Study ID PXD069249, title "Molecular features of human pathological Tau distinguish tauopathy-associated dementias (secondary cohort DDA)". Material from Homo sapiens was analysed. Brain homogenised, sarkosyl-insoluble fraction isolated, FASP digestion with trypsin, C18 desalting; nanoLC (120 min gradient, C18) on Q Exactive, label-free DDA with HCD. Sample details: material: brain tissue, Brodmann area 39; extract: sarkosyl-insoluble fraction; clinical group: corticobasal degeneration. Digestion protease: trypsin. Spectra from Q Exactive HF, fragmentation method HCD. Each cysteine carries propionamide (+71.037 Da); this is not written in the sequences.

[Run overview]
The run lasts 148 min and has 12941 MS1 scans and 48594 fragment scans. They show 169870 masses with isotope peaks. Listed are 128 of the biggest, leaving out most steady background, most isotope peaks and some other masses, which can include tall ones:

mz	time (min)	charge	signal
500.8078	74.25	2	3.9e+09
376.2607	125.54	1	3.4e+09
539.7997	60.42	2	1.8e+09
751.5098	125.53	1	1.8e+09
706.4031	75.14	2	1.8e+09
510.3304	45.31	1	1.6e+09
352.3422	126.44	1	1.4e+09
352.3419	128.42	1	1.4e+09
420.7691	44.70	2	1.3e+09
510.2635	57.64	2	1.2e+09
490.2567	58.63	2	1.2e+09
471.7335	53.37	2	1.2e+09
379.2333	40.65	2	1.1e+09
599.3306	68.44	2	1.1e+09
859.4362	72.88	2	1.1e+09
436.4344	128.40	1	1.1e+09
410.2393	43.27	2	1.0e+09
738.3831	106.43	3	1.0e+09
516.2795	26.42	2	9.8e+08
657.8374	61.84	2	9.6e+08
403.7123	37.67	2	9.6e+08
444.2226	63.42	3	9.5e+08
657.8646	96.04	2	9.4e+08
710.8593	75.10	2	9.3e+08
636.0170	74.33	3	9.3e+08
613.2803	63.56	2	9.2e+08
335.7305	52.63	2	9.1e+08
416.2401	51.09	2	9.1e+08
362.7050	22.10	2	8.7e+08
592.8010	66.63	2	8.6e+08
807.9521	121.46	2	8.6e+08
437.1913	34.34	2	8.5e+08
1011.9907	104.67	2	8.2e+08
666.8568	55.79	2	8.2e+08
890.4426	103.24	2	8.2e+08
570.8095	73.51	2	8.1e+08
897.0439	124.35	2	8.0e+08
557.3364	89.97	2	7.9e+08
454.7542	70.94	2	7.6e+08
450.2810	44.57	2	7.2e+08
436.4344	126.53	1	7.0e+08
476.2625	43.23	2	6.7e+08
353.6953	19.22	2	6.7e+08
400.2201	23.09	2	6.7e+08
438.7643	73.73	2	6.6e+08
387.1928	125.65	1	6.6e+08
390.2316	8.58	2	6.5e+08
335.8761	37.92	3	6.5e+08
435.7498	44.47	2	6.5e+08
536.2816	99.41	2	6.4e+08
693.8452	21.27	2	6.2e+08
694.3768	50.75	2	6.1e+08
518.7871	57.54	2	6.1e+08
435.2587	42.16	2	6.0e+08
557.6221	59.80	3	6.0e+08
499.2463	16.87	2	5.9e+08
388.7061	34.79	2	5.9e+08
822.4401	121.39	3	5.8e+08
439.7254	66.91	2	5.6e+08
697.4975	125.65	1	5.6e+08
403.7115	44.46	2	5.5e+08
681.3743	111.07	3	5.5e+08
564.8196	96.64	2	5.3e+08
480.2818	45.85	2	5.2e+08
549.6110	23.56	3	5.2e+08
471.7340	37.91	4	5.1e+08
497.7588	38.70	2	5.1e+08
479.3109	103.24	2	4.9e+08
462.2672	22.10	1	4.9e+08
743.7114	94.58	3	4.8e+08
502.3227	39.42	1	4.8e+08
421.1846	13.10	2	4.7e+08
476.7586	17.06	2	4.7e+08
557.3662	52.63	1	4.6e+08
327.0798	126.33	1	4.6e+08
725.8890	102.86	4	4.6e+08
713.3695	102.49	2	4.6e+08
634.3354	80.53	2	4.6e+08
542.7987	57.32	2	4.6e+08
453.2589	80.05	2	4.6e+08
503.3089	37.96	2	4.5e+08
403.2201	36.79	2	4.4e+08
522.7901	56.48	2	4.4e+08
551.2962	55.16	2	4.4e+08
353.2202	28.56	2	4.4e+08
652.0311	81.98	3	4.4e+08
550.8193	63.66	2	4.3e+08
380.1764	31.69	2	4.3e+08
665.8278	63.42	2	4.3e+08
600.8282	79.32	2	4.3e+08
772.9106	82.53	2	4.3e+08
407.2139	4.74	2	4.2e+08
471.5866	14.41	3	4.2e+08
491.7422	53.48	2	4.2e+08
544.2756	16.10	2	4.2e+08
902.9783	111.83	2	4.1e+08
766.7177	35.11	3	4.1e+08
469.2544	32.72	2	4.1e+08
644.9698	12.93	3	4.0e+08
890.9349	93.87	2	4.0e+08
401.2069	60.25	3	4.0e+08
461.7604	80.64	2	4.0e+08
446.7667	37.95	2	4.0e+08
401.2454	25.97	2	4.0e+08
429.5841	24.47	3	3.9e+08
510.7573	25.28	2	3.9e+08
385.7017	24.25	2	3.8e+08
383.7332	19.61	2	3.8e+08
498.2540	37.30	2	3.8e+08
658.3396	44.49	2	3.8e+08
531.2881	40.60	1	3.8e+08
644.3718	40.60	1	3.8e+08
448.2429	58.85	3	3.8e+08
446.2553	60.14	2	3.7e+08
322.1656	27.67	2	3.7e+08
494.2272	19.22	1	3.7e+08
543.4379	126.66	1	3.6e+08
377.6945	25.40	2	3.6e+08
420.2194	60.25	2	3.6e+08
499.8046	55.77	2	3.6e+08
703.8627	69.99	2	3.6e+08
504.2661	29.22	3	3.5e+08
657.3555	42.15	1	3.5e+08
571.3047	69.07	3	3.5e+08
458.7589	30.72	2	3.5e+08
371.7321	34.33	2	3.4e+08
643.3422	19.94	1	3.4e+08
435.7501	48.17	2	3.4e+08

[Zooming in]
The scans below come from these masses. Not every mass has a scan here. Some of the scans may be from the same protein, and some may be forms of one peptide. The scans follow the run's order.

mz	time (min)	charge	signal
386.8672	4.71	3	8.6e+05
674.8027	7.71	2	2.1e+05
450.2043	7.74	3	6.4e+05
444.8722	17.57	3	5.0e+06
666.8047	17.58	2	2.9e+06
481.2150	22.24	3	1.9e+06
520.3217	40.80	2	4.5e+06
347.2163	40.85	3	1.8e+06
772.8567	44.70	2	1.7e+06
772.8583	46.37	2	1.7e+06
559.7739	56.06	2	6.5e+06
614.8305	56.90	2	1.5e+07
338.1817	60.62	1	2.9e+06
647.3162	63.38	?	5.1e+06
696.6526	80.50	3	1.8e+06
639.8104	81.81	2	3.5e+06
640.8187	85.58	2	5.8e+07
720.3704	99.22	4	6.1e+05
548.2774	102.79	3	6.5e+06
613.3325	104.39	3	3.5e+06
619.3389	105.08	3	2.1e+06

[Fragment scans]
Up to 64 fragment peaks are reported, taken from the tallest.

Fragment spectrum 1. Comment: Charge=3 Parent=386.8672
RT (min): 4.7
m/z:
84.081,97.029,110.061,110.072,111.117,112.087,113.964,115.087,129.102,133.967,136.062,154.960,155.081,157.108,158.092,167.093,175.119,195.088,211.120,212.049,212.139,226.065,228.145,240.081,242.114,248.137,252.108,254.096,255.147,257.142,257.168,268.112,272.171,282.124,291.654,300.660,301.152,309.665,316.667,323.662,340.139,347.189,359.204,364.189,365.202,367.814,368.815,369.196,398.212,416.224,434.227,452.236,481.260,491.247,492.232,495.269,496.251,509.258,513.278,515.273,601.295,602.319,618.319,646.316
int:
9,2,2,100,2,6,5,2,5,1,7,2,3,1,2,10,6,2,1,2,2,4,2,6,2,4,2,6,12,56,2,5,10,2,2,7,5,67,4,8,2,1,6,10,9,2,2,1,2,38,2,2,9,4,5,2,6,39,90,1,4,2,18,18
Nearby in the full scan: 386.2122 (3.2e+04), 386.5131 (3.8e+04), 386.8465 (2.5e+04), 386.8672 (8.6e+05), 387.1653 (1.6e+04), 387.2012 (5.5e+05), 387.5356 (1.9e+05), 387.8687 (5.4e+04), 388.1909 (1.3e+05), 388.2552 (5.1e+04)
Peak identities: 110.07 immonium H | 513.28 y5+ | 257.14 y5++ | 509.26 b5+ | 416.22 y4+ | 646.32 b6+ | 618.32 a6+ | 255.15 y2-NH3+ | 167.09 int. GH-CO | 272.17 y2+ | 481.26 a5+ | 365.20 b3+ | 323.66 b6++ | 496.25 y5-NH3+ | 175.12 y1+ | 359.20 y3+ | 112.09 immonium R-NH3 | 492.23 b5-NH3+ | 316.67 y6-H2O++ | 248.14 y5-H2O++ | 491.25 b5-H2O+ | 155.08 int. PG | 452.24 b4+ | 495.27 y5-H2O+ | 158.09 y1-NH3+ | 242.11 int. PGS | 434.23 b4-H2O+ | 228.15 b2+ | 398.21 y4-H2O+ | 195.09 int. GH | 157.11 y1-H2O+ | 211.12 b2-NH3+
Best candidate: RAHSGHPGSPR
Match probability: 99%

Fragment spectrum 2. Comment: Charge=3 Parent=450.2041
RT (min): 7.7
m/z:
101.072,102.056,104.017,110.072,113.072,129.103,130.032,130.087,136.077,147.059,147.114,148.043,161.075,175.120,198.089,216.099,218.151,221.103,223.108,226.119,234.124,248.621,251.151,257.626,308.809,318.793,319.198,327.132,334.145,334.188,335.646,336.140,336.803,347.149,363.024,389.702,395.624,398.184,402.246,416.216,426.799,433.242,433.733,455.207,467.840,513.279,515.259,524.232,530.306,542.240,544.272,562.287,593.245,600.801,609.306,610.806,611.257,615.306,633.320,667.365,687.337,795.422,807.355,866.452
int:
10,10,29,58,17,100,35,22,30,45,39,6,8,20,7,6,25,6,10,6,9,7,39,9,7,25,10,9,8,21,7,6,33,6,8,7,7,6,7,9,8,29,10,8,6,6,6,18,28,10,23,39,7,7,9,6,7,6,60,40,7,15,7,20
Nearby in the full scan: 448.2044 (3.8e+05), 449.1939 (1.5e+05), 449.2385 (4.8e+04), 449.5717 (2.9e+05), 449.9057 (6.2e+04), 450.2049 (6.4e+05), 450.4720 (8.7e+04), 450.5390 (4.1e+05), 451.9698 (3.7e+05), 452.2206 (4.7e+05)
Peak identities: 129.10 y1-H2O+ | 633.32 y6+ | 110.07 immonium H | 147.11 y1+ | 562.29 y5+ | 251.15 b2+ | 433.24 y4+ | 218.15 y2+ | 544.27 y5-H2O+ | 130.09 y1-NH3+ | 334.19 b3-CH4SO+ | 524.23 b5-H2O+ | 102.06 immonium E | 542.24 b5+ | 319.20 y3+ | 416.22 y4-NH3+ | 455.21 b4+ | 807.36 y7+ | 593.25 b11-NH3++ | 615.31 y6-H2O+ | 398.18 b3+
Best candidate: IHM[+15.9949]GSCAENTAK
Match probability: 99%

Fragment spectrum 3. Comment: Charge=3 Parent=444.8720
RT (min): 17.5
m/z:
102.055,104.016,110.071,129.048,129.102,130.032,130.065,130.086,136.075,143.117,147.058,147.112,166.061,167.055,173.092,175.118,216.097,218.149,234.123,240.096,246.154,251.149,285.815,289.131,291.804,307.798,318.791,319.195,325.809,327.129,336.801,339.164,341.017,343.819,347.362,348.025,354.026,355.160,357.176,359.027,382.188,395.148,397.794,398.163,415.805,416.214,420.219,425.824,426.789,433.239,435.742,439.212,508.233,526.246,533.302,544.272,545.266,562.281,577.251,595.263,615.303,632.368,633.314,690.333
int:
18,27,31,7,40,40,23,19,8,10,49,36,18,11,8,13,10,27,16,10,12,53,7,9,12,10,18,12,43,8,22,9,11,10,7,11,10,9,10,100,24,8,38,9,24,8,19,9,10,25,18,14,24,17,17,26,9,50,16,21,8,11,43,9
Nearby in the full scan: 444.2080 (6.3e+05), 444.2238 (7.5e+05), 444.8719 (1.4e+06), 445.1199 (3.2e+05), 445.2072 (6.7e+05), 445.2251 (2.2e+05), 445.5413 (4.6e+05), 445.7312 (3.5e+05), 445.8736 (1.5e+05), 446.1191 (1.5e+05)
Relative to scan 2, this peptide measures about 16.00 Da lighter. Shared peaks include scan 2's b2+, y1+, y2+, y3+, y4+, y5+ and y6+. Moved by the same mass: scan 2's b3+ to 382.19, b4+ to 439.21, b5+ to 526.25.
Peak identities: 251.15 b2+ | 562.28 y5+ | 633.31 y6+ | 129.10 y1-H2O+ | 147.11 y1+ | 110.07 immonium H | 218.15 y2+ | 544.27 y5-H2O+ | 433.24 y4+ | 508.23 b5-H2O+ | 382.19 b3+ | 130.09 y1-NH3+ | 102.06 immonium E | 526.25 b5+ | 439.21 b4+ | 319.20 y3+ | 615.30 y6-H2O+ | 416.21 y4-NH3+
Best candidate: IHMGSCAENTAK
Match probability: 99%

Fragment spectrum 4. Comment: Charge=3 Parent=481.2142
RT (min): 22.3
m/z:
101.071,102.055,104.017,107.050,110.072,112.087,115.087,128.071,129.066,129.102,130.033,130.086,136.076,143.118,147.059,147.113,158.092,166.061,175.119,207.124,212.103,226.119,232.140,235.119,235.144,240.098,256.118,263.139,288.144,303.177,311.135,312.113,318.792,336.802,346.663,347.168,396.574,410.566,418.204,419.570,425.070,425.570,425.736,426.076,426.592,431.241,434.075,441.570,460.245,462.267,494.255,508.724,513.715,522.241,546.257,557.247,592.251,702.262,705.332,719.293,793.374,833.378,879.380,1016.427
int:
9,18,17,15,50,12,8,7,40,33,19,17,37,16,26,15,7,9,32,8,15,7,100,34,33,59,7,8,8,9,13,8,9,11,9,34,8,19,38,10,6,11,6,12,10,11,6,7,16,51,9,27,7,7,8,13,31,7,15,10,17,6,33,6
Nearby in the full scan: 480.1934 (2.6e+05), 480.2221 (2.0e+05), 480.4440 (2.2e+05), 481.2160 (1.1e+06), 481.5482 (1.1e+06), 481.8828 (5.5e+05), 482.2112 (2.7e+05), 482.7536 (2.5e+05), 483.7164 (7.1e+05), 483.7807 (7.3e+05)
Peak identities: 232.14 y2+ | 240.10 b2-H2O+ | 110.07 immonium H | 418.20 y4+ | 347.17 y3+ | 235.12 int. PH | 879.38 y7+ | 175.12 y1+ | 592.25 y5+ | 508.72 y8++ | 102.06 a1+ | 705.33 y6+ | 557.25 y9++ | 311.14 b3-H2O+ | 112.09 immonium R-NH3 | 719.29 b6-H2O+ | 101.07 immonium Q | 207.12 int. PH-CO | 312.11 int. HC | 158.09 y1-NH3+
Best candidate: EQAPHCICAN[+0.9840]GR
Match probability: 99%

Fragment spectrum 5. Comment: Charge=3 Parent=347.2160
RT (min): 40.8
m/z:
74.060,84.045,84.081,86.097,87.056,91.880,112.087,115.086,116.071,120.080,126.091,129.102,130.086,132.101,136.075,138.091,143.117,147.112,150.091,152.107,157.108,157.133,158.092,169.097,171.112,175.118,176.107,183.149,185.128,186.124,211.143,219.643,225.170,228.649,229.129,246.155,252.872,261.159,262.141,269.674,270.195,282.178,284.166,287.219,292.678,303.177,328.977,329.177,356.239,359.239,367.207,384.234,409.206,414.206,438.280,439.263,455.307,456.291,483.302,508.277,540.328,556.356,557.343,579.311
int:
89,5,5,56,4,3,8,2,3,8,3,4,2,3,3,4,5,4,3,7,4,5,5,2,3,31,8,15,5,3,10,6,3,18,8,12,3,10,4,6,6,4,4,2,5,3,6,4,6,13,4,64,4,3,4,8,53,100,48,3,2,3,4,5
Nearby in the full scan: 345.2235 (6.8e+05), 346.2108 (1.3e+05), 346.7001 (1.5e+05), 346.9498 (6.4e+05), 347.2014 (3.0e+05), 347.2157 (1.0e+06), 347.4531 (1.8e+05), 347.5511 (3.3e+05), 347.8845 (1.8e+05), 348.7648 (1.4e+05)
Peak identities: 456.29 y4+ | 74.06 immonium T | 384.23 b3+ | 86.10 immonium L/I | 455.31 a4+ | 483.30 b4+ | 175.12 y1+ | 228.65 y4++ | 183.15 int. PL-CO | 359.24 y3+ | 246.16 y2+ | 211.14 int. PL | 439.26 y4-NH3+ | 112.09 immonium R-NH3 | 229.13 y2-NH3+ | 270.20 b2+ | 356.24 a3+ | 157.13 int. LA-CO | 158.09 y1-NH3+ | 185.13 int. LA | 292.68 b5++ | 438.28 y4-H2O+ | 87.06 immonium N | 557.34 y5+ | 282.18 int. PLA | 367.21 b3-NH3+ | 284.17 b5-NH3++ | 157.11 y1-H2O+
Best candidate: RLNVTPLAR
Match probability: 99%

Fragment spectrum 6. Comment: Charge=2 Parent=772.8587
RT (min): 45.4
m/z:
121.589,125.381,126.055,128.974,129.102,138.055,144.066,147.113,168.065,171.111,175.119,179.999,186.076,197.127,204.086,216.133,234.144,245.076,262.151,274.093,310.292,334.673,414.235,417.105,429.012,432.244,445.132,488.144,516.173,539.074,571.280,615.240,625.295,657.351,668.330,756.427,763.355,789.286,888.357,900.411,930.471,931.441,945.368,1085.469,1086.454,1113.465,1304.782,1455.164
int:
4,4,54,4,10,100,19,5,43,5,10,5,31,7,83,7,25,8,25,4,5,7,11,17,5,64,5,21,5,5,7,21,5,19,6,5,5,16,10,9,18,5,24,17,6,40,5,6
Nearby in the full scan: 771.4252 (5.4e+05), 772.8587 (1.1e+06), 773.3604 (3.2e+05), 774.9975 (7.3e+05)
Peak identities: 432.24 y4+ | 1113.47 b11+ | 234.14 y2+ | 945.37 b9+ | 615.24 b6+ | 657.35 y7+ | 930.47 y9+ | 1085.47 a11+ | 789.29 b7+ | 414.24 y4-H2O+ | 129.10 y1-H2O+ | 888.36 b8+ | 216.13 y2-H2O+ | 445.13 b4+ | 756.43 y8+ | 516.17 b5+ | 147.11 y1+
Best candidate: M[+15.9949]AD[-18.0106]EAVCVGPAPTSK
Match probability: 55%
Lower-ranked matches: M[+15.9949]ADE[-18.0106]AVCVGPAPTSK - 35%
Positional isomers that this scan does not fully resolve.

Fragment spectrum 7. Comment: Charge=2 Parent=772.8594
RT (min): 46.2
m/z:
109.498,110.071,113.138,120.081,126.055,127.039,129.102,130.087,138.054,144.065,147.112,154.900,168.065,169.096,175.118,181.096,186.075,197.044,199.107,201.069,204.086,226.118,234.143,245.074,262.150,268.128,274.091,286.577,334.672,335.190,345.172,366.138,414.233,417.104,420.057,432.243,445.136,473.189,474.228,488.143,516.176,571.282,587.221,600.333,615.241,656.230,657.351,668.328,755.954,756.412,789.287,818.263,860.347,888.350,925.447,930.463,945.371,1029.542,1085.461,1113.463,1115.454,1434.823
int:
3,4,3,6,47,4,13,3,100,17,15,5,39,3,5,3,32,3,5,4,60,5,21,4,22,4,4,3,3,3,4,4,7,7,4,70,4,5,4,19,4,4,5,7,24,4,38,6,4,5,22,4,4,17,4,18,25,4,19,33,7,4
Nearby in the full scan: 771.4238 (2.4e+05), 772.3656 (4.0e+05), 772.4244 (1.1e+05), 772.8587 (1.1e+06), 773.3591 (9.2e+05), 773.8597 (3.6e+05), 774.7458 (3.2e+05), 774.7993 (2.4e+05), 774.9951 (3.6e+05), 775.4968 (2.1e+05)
Peak identities: 432.24 y4+ | 657.35 y7+ | 1113.46 b11+ | 945.37 b9+ | 615.24 b6+ | 789.29 b7+ | 234.14 y2+ | 930.46 y9+ | 888.35 b8+ | 147.11 y1+ | 129.10 y1-H2O+ | 414.23 y4-H2O+ | 600.33 y6+ | 756.41 y8+ | 226.12 int. GPA | 1029.54 y10+ | 516.18 b5+ | 445.14 b4+ | 201.07 b2-H2O+ | 335.19 y3+ | 130.09 y1-NH3+
Best candidate: M[+15.9949]AD[-18.0106]EAVCVGPAPTSK
Match probability: 55%
Lower-ranked matches: M[+15.9949]ADE[-18.0106]AVCVGPAPTSK - 30%
Positional isomers that this scan does not fully resolve.

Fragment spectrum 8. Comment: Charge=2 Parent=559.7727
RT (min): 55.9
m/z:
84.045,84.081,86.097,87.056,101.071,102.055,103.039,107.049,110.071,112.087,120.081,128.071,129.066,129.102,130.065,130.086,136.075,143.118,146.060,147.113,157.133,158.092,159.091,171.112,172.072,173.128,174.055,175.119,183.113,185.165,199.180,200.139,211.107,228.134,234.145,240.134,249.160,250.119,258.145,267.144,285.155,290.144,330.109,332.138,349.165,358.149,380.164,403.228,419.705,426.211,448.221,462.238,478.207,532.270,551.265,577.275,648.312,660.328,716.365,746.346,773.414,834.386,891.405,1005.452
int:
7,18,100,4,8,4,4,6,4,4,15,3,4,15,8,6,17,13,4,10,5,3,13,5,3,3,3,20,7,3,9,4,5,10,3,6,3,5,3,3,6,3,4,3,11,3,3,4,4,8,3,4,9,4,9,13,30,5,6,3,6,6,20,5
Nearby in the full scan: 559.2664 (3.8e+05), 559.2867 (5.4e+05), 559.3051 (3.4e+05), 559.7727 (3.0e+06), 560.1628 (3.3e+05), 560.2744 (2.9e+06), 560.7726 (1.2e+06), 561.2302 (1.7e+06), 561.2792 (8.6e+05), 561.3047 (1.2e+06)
Peak identities: 86.10 immonium L/I | 648.31 y5+ | 891.41 y7+ | 175.12 y1+ | 159.09 immonium W | 143.12 int. AV-CO | 577.28 y4+ | 349.17 y2+ | 228.13 b2+ | 551.27 precursor-NH3++ | 478.21 y3+ | 84.05 immonium E-H2O | 285.16 b3+ | 834.39 y6+ | 211.11 b2-NH3+ | 171.11 int. AV | 1005.45 y8+ | 102.06 immonium E | 87.06 immonium N | 200.14 a2+ | 112.09 immonium R-NH3 | 158.09 y1-NH3+ | 358.15 int. NGW | 267.14 b3-H2O+ | 332.14 y2-NH3+ | 172.07 int. NG
Best candidate: INGWAVECR
Match probability: 99%

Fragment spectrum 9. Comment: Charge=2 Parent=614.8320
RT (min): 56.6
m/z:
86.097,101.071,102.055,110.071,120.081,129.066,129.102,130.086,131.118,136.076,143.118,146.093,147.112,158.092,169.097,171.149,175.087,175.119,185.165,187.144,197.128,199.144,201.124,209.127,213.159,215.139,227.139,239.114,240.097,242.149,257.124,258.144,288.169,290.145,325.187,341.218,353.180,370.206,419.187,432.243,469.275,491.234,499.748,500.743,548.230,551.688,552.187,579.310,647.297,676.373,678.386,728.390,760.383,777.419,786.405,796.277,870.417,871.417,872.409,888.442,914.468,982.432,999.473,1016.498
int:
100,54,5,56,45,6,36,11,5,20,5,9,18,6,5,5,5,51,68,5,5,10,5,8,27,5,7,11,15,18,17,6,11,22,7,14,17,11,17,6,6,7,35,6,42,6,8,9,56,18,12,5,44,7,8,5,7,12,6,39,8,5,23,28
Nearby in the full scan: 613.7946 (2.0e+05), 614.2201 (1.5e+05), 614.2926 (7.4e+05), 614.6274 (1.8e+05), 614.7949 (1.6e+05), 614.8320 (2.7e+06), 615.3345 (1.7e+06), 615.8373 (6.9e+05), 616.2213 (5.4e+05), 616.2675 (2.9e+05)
Peak identities: 86.10 immonium L/I | 185.17 a2+ | 647.30 y5+ | 101.07 immonium Q | 175.12 y1+ | 760.38 y6+ | 548.23 y4+ | 888.44 y7+ | 499.75 y8-H2O++ | 1016.50 y8+ | 213.16 b2+ | 999.47 y8-NH3+ | 290.15 y2+ | 242.15 int. LQ | 419.19 y3+ | 257.12 int. QQ | 341.22 b3+ | 871.42 y7-NH3+ | 370.21 int. LQQ | 469.28 b4+ | 158.09 y1-NH3+ | 102.06 immonium E
Best candidate: VLQQLVEEDR
Match probability: 99%

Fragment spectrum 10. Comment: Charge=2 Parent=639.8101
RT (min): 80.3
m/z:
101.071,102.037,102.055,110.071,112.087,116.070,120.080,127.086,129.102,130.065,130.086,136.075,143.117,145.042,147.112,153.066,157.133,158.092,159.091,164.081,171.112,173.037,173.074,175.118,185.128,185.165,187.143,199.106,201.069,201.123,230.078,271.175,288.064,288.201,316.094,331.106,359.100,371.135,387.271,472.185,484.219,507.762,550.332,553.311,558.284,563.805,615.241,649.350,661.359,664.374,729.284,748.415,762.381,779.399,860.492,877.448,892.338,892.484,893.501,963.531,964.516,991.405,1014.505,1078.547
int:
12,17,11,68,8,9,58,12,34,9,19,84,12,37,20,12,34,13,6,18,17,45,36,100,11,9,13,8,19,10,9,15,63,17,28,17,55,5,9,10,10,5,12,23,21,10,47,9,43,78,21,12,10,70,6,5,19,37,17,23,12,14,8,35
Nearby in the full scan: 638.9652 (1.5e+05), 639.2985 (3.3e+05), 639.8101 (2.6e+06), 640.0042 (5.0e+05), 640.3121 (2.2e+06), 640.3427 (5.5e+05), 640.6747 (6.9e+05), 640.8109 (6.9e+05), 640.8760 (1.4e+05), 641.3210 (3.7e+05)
Peak identities: -
Best candidate: no reliable match

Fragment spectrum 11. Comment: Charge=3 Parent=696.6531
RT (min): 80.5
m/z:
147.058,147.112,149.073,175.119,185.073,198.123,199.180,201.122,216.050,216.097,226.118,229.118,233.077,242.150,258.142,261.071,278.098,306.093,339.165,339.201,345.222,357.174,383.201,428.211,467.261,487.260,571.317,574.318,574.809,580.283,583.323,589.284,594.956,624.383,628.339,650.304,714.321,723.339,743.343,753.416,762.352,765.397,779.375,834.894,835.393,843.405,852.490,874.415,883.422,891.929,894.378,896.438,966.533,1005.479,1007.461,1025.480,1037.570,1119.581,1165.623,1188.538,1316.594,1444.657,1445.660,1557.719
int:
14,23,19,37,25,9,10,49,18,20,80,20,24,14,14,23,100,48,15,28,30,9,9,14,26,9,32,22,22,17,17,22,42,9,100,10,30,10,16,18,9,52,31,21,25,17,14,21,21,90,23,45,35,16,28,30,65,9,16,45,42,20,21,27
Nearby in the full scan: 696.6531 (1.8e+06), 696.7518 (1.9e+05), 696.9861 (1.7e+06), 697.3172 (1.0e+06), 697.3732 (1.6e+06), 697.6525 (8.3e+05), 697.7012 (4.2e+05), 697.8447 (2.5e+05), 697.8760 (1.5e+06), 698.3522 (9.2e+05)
Peak identities: 278.10 a2+ | 628.34 y6+ | 891.93 y15++ | 226.12 int. PQ | 765.40 y7+ | 306.09 b2+ | 896.44 y8+ | 1188.54 y10+ | 1316.59 y11+ | 594.96 y15+++ | 175.12 y1+ | 571.32 y5+ | 779.38 y13++ | 345.22 y3+ | 714.32 y12-NH3++ | 1025.48 y9+ | 339.20 int. PQL | 1007.46 y9-H2O+ | 467.26 int. PQLQ | 835.39 y14-NH3++ 13C | 1445.66 y12+ 13C | 834.89 y14-NH3++ | 883.42 y15-NH3++ | 1444.66 y12+ | 843.41 y14++ | 242.15 int. QL | 383.20 y7++ | 198.12 int. PQ-CO
Best candidate: MCPQLQQYEMHGPEGLR
Match probability: 99%

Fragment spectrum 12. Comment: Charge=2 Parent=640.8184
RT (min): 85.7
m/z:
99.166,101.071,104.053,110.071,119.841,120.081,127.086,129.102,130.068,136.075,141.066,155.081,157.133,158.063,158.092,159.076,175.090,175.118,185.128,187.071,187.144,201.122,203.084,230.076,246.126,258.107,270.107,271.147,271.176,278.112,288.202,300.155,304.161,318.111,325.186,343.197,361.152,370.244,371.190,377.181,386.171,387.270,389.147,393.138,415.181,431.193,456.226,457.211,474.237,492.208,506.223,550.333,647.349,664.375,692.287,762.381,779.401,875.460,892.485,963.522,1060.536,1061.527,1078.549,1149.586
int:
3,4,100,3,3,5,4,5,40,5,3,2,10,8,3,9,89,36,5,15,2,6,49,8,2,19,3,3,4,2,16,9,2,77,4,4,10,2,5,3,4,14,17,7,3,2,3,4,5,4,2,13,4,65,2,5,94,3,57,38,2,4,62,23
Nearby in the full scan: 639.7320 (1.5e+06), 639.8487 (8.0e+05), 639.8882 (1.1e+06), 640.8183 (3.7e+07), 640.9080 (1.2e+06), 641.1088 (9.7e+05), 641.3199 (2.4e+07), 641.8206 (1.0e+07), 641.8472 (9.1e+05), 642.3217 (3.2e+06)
Peak identities: 104.05 immonium M | 779.40 y6+ | 175.09 a2+ | 318.11 b3+ | 664.38 y5+ | 1078.55 y9+ | 892.49 y7+ | 203.08 b2+ | 963.52 y8+ | 175.12 y1+ | 1149.59 y10+ | 258.11 int. ADA | 389.15 b4+ | 288.20 y2+ | 187.07 int. AD | 387.27 y3+ | 550.33 y4+ | 361.15 a4+ | 157.13 int. AL-CO | 159.08 int. AD-CO | 300.16 int. DAL | 230.08 int. DN | 393.14 int. DNY | 136.08 immonium Y | 185.13 int. AL | 762.38 y6-NH3+ | 371.19 int. ADAL | 1061.53 y9-NH3+ | 271.18 y2-NH3+ | 647.35 y5-NH3+ | 492.21 int. DNYV | 377.18 int. NYV | 158.09 y1-NH3+ | 875.46 y7-NH3+ | 415.18 int. DALD | 278.11 int. NY | 370.24 y3-NH3+ | 506.22 int. LDNY | 1060.54 y9-H2O+
Best candidate: MADALDNYVIR
Match probability: 99%

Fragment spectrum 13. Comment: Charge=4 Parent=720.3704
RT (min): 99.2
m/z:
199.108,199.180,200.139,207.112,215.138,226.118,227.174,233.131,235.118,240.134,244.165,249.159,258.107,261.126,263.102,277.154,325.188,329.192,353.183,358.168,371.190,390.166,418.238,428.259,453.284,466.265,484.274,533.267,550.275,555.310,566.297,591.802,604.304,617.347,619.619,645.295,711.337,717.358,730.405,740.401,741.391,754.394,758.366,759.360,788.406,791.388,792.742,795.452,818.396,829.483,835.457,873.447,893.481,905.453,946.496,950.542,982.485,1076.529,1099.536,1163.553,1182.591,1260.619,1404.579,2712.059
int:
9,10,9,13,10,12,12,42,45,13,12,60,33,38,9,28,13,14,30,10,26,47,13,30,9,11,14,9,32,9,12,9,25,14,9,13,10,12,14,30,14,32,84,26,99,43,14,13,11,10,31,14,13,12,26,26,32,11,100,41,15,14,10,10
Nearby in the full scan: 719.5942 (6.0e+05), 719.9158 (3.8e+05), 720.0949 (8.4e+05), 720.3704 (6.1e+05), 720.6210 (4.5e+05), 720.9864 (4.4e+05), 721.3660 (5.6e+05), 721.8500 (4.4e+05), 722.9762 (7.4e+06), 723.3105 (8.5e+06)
Peak identities: 788.41 y8+ | 390.17 b3+ | 791.39 y17++ | 233.13 a2+ | 261.13 b2+ | 982.49 y10+ | 754.39 y23+++ | 1182.59 y12+ | 873.45 y26+++ | 792.74 y24+++ | 591.80 y12++
Best candidate: M[+15.9949]LEIDPQKVNIN[+0.9840]GGAVSLGHPIGMSGAR
Match probability: 80%

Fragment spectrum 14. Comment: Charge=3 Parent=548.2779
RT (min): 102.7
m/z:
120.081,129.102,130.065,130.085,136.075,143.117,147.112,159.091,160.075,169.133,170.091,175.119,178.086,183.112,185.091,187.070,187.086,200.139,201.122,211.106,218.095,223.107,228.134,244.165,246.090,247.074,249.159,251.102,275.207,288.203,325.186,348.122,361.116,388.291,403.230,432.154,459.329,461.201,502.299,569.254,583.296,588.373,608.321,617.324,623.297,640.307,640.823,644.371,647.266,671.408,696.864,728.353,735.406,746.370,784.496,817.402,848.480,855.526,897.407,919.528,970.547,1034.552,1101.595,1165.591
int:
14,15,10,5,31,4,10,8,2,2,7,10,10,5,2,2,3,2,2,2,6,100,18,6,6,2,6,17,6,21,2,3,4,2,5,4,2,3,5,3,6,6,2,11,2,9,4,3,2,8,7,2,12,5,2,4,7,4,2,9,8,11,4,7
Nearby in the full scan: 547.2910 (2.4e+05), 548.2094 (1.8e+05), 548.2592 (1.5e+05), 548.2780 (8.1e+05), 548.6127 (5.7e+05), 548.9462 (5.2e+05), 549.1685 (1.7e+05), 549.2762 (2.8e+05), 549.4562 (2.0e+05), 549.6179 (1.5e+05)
Peak identities: 223.11 a2+ | 136.08 immonium Y | 228.13 int. LN | 251.10 b2+ | 129.10 y1-H2O+ | 735.41 y6+ | 1034.55 y9+ | 147.11 y1+ | 919.53 y8+ | 671.41 y6-CH4SO+ | 1165.59 y10+ | 848.48 y7+ | 696.86 y12++ | 275.21 y2+ | 218.10 int. NM-CO | 246.09 int. NM | 583.30 y10++ | 588.37 y5+ | 130.09 y1-NH3+ | 361.12 int. NMD | 432.15 int. NMDA | 855.53 y8-CH4SO+ | 1101.60 y10-CH4SO+ | 348.12 int. M[+15.9949]EA | 461.20 b4-NH3+ | 459.33 y4+ | 200.14 int. LN-CO | 784.50 y7-CH4SO+ | 388.29 y3+ | 187.07 int. DA | 247.07 int. MD
Best candidate: SYLNMDAIM[+15.9949]EAIKK
Match probability: 99%

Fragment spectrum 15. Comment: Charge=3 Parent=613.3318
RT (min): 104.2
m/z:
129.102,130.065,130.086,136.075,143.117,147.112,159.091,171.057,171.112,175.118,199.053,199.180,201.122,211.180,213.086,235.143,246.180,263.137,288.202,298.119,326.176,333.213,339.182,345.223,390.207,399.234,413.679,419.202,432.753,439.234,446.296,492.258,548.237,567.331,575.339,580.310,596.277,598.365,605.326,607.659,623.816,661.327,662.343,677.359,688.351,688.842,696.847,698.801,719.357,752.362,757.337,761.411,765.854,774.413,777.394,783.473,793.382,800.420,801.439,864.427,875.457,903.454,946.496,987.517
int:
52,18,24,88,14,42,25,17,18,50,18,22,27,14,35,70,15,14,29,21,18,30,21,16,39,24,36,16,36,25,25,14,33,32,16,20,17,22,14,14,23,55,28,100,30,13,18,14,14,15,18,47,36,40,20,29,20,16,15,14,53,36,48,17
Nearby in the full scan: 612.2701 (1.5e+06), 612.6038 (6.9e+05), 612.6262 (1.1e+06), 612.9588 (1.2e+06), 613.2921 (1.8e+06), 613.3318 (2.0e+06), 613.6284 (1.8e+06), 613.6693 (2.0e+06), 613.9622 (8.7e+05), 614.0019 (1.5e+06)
Peak identities: 875.46 y7+ | 129.10 y1-H2O+ | 946.50 y8+ | 761.41 y6+ | 147.11 y1+ | 390.21 b7++ | 567.33 b5-H2O+ | 333.21 y3+ | 439.23 b4-H2O+ | 159.09 immonium W | 446.30 y4+ | 130.09 y1-NH3+ | 623.82 b11-NH3++ | 696.85 b12++ | 575.34 y5+ | 246.18 y2+ | 607.66 precursor-NH3+++
Best candidate: M[+15.9949]PVIKPD[-18.0106]IANWELSVK
Match probability: 50%

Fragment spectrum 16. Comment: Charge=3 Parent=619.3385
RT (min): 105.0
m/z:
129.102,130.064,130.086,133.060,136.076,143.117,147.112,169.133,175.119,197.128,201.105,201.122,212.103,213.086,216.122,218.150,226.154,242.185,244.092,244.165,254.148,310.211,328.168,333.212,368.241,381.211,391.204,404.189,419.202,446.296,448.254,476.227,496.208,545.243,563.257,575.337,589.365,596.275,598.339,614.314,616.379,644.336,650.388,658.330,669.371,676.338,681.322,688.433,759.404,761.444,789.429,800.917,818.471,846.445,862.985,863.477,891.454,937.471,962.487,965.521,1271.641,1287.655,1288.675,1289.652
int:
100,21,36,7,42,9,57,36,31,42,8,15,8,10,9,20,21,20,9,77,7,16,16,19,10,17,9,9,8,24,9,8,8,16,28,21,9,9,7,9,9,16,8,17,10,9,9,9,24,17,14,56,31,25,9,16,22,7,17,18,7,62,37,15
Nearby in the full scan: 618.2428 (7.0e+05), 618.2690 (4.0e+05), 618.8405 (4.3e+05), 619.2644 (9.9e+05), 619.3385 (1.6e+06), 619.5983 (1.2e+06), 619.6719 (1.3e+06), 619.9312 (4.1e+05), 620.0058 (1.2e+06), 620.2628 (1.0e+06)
Peak identities: 129.10 y1-H2O+ | 1287.66 y11+ | 147.11 y1+ | 130.09 y1-NH3+ | 846.45 b15-H2O++ | 759.40 y6-H2O+ | 446.30 y4+ | 891.45 y7+ | 575.34 y5+ | 333.21 y3+ | 962.49 y8+ | 310.21 int. PVI | 328.17 b3+ | 644.34 y11++ | 862.99 y15++ | 201.11 a2+ | 650.39 int. PVIKPD
Best candidate: MPVIKPDIANW[+15.9949]ELSVK
Match probability: 75%

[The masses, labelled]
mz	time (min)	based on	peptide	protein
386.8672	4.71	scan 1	RAHSGHPGSPR	PRRT2
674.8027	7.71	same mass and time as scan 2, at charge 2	IHM[+15.9949]GSCAENTAK	ACAT1
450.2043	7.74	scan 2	IHM[+15.9949]GSCAENTAK	ACAT1
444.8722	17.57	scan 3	IHMGSCAENTAK	ACAT1
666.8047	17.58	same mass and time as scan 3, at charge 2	IHMGSCAENTAK	ACAT1
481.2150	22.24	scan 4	EQAPHCICAN[+0.9840]GR	A2M
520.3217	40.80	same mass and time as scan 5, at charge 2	RLNVTPLAR	ACAT1
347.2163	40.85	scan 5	RLNVTPLAR	ACAT1
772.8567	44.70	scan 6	M[+15.9949]AD[-18.0106]EAVCVGPAPTSK (site uncertain)	PCCA
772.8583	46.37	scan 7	M[+15.9949]AD[-18.0106]EAVCVGPAPTSK (site uncertain)	PCCA
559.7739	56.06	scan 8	INGWAVECR	PCCA
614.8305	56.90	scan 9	VLQQLVEEDR	PRRT2
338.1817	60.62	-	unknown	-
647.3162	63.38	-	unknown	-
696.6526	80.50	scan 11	MCPQLQQYEMHGPEGLR	A2M
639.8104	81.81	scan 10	unknown	-
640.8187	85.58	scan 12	MADALDNYVIR	PCCA
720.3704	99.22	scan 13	M[+15.9949]LEIDPQKVNIN[+0.9840]GGAVSLGHPIGMSGAR (uncertain)	ACAT1, if the peptide is right
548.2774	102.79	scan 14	SYLNMDAIM[+15.9949]EAIKK	PCCA
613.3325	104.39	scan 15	M[+15.9949]PVIKPD[-18.0106]IANWELSVK (only a guess)	PCCA, if the peptide is right
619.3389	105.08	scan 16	MPVIKPDIANW[+15.9949]ELSVK (uncertain)	PCCA, if the peptide is right

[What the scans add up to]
- Scans 1 and 9: 2 peptides of Proline-rich transmembrane protein 2 (PRRT2, Q7Z6L0). These scans cover residues 218-227 and 230-240 of its 340 residues.
- Scans 2, 3 and 5: 2 peptides of Acetyl-CoA acetyltransferase, mitochondrial (ACAT1, P24752). These scans cover residues 191-202 and 303-311 of its 427 residues. Scan 13 may belong here too.
- Scans 4 and 11: 2 peptides of Alpha-2-macroglobulin (A2M, P01023). These scans cover residues 688-704 and 842-853 of its 1474 residues.
- Scans 6, 7, 8, 12 and 14: 4 peptides of Propionyl-CoA carboxylase alpha chain, mitochondrial (PCCA, P05165). These scans cover residues 105-133, 391-399 and 466-476 of its 728 residues. Scans 15 and 16 may belong here too.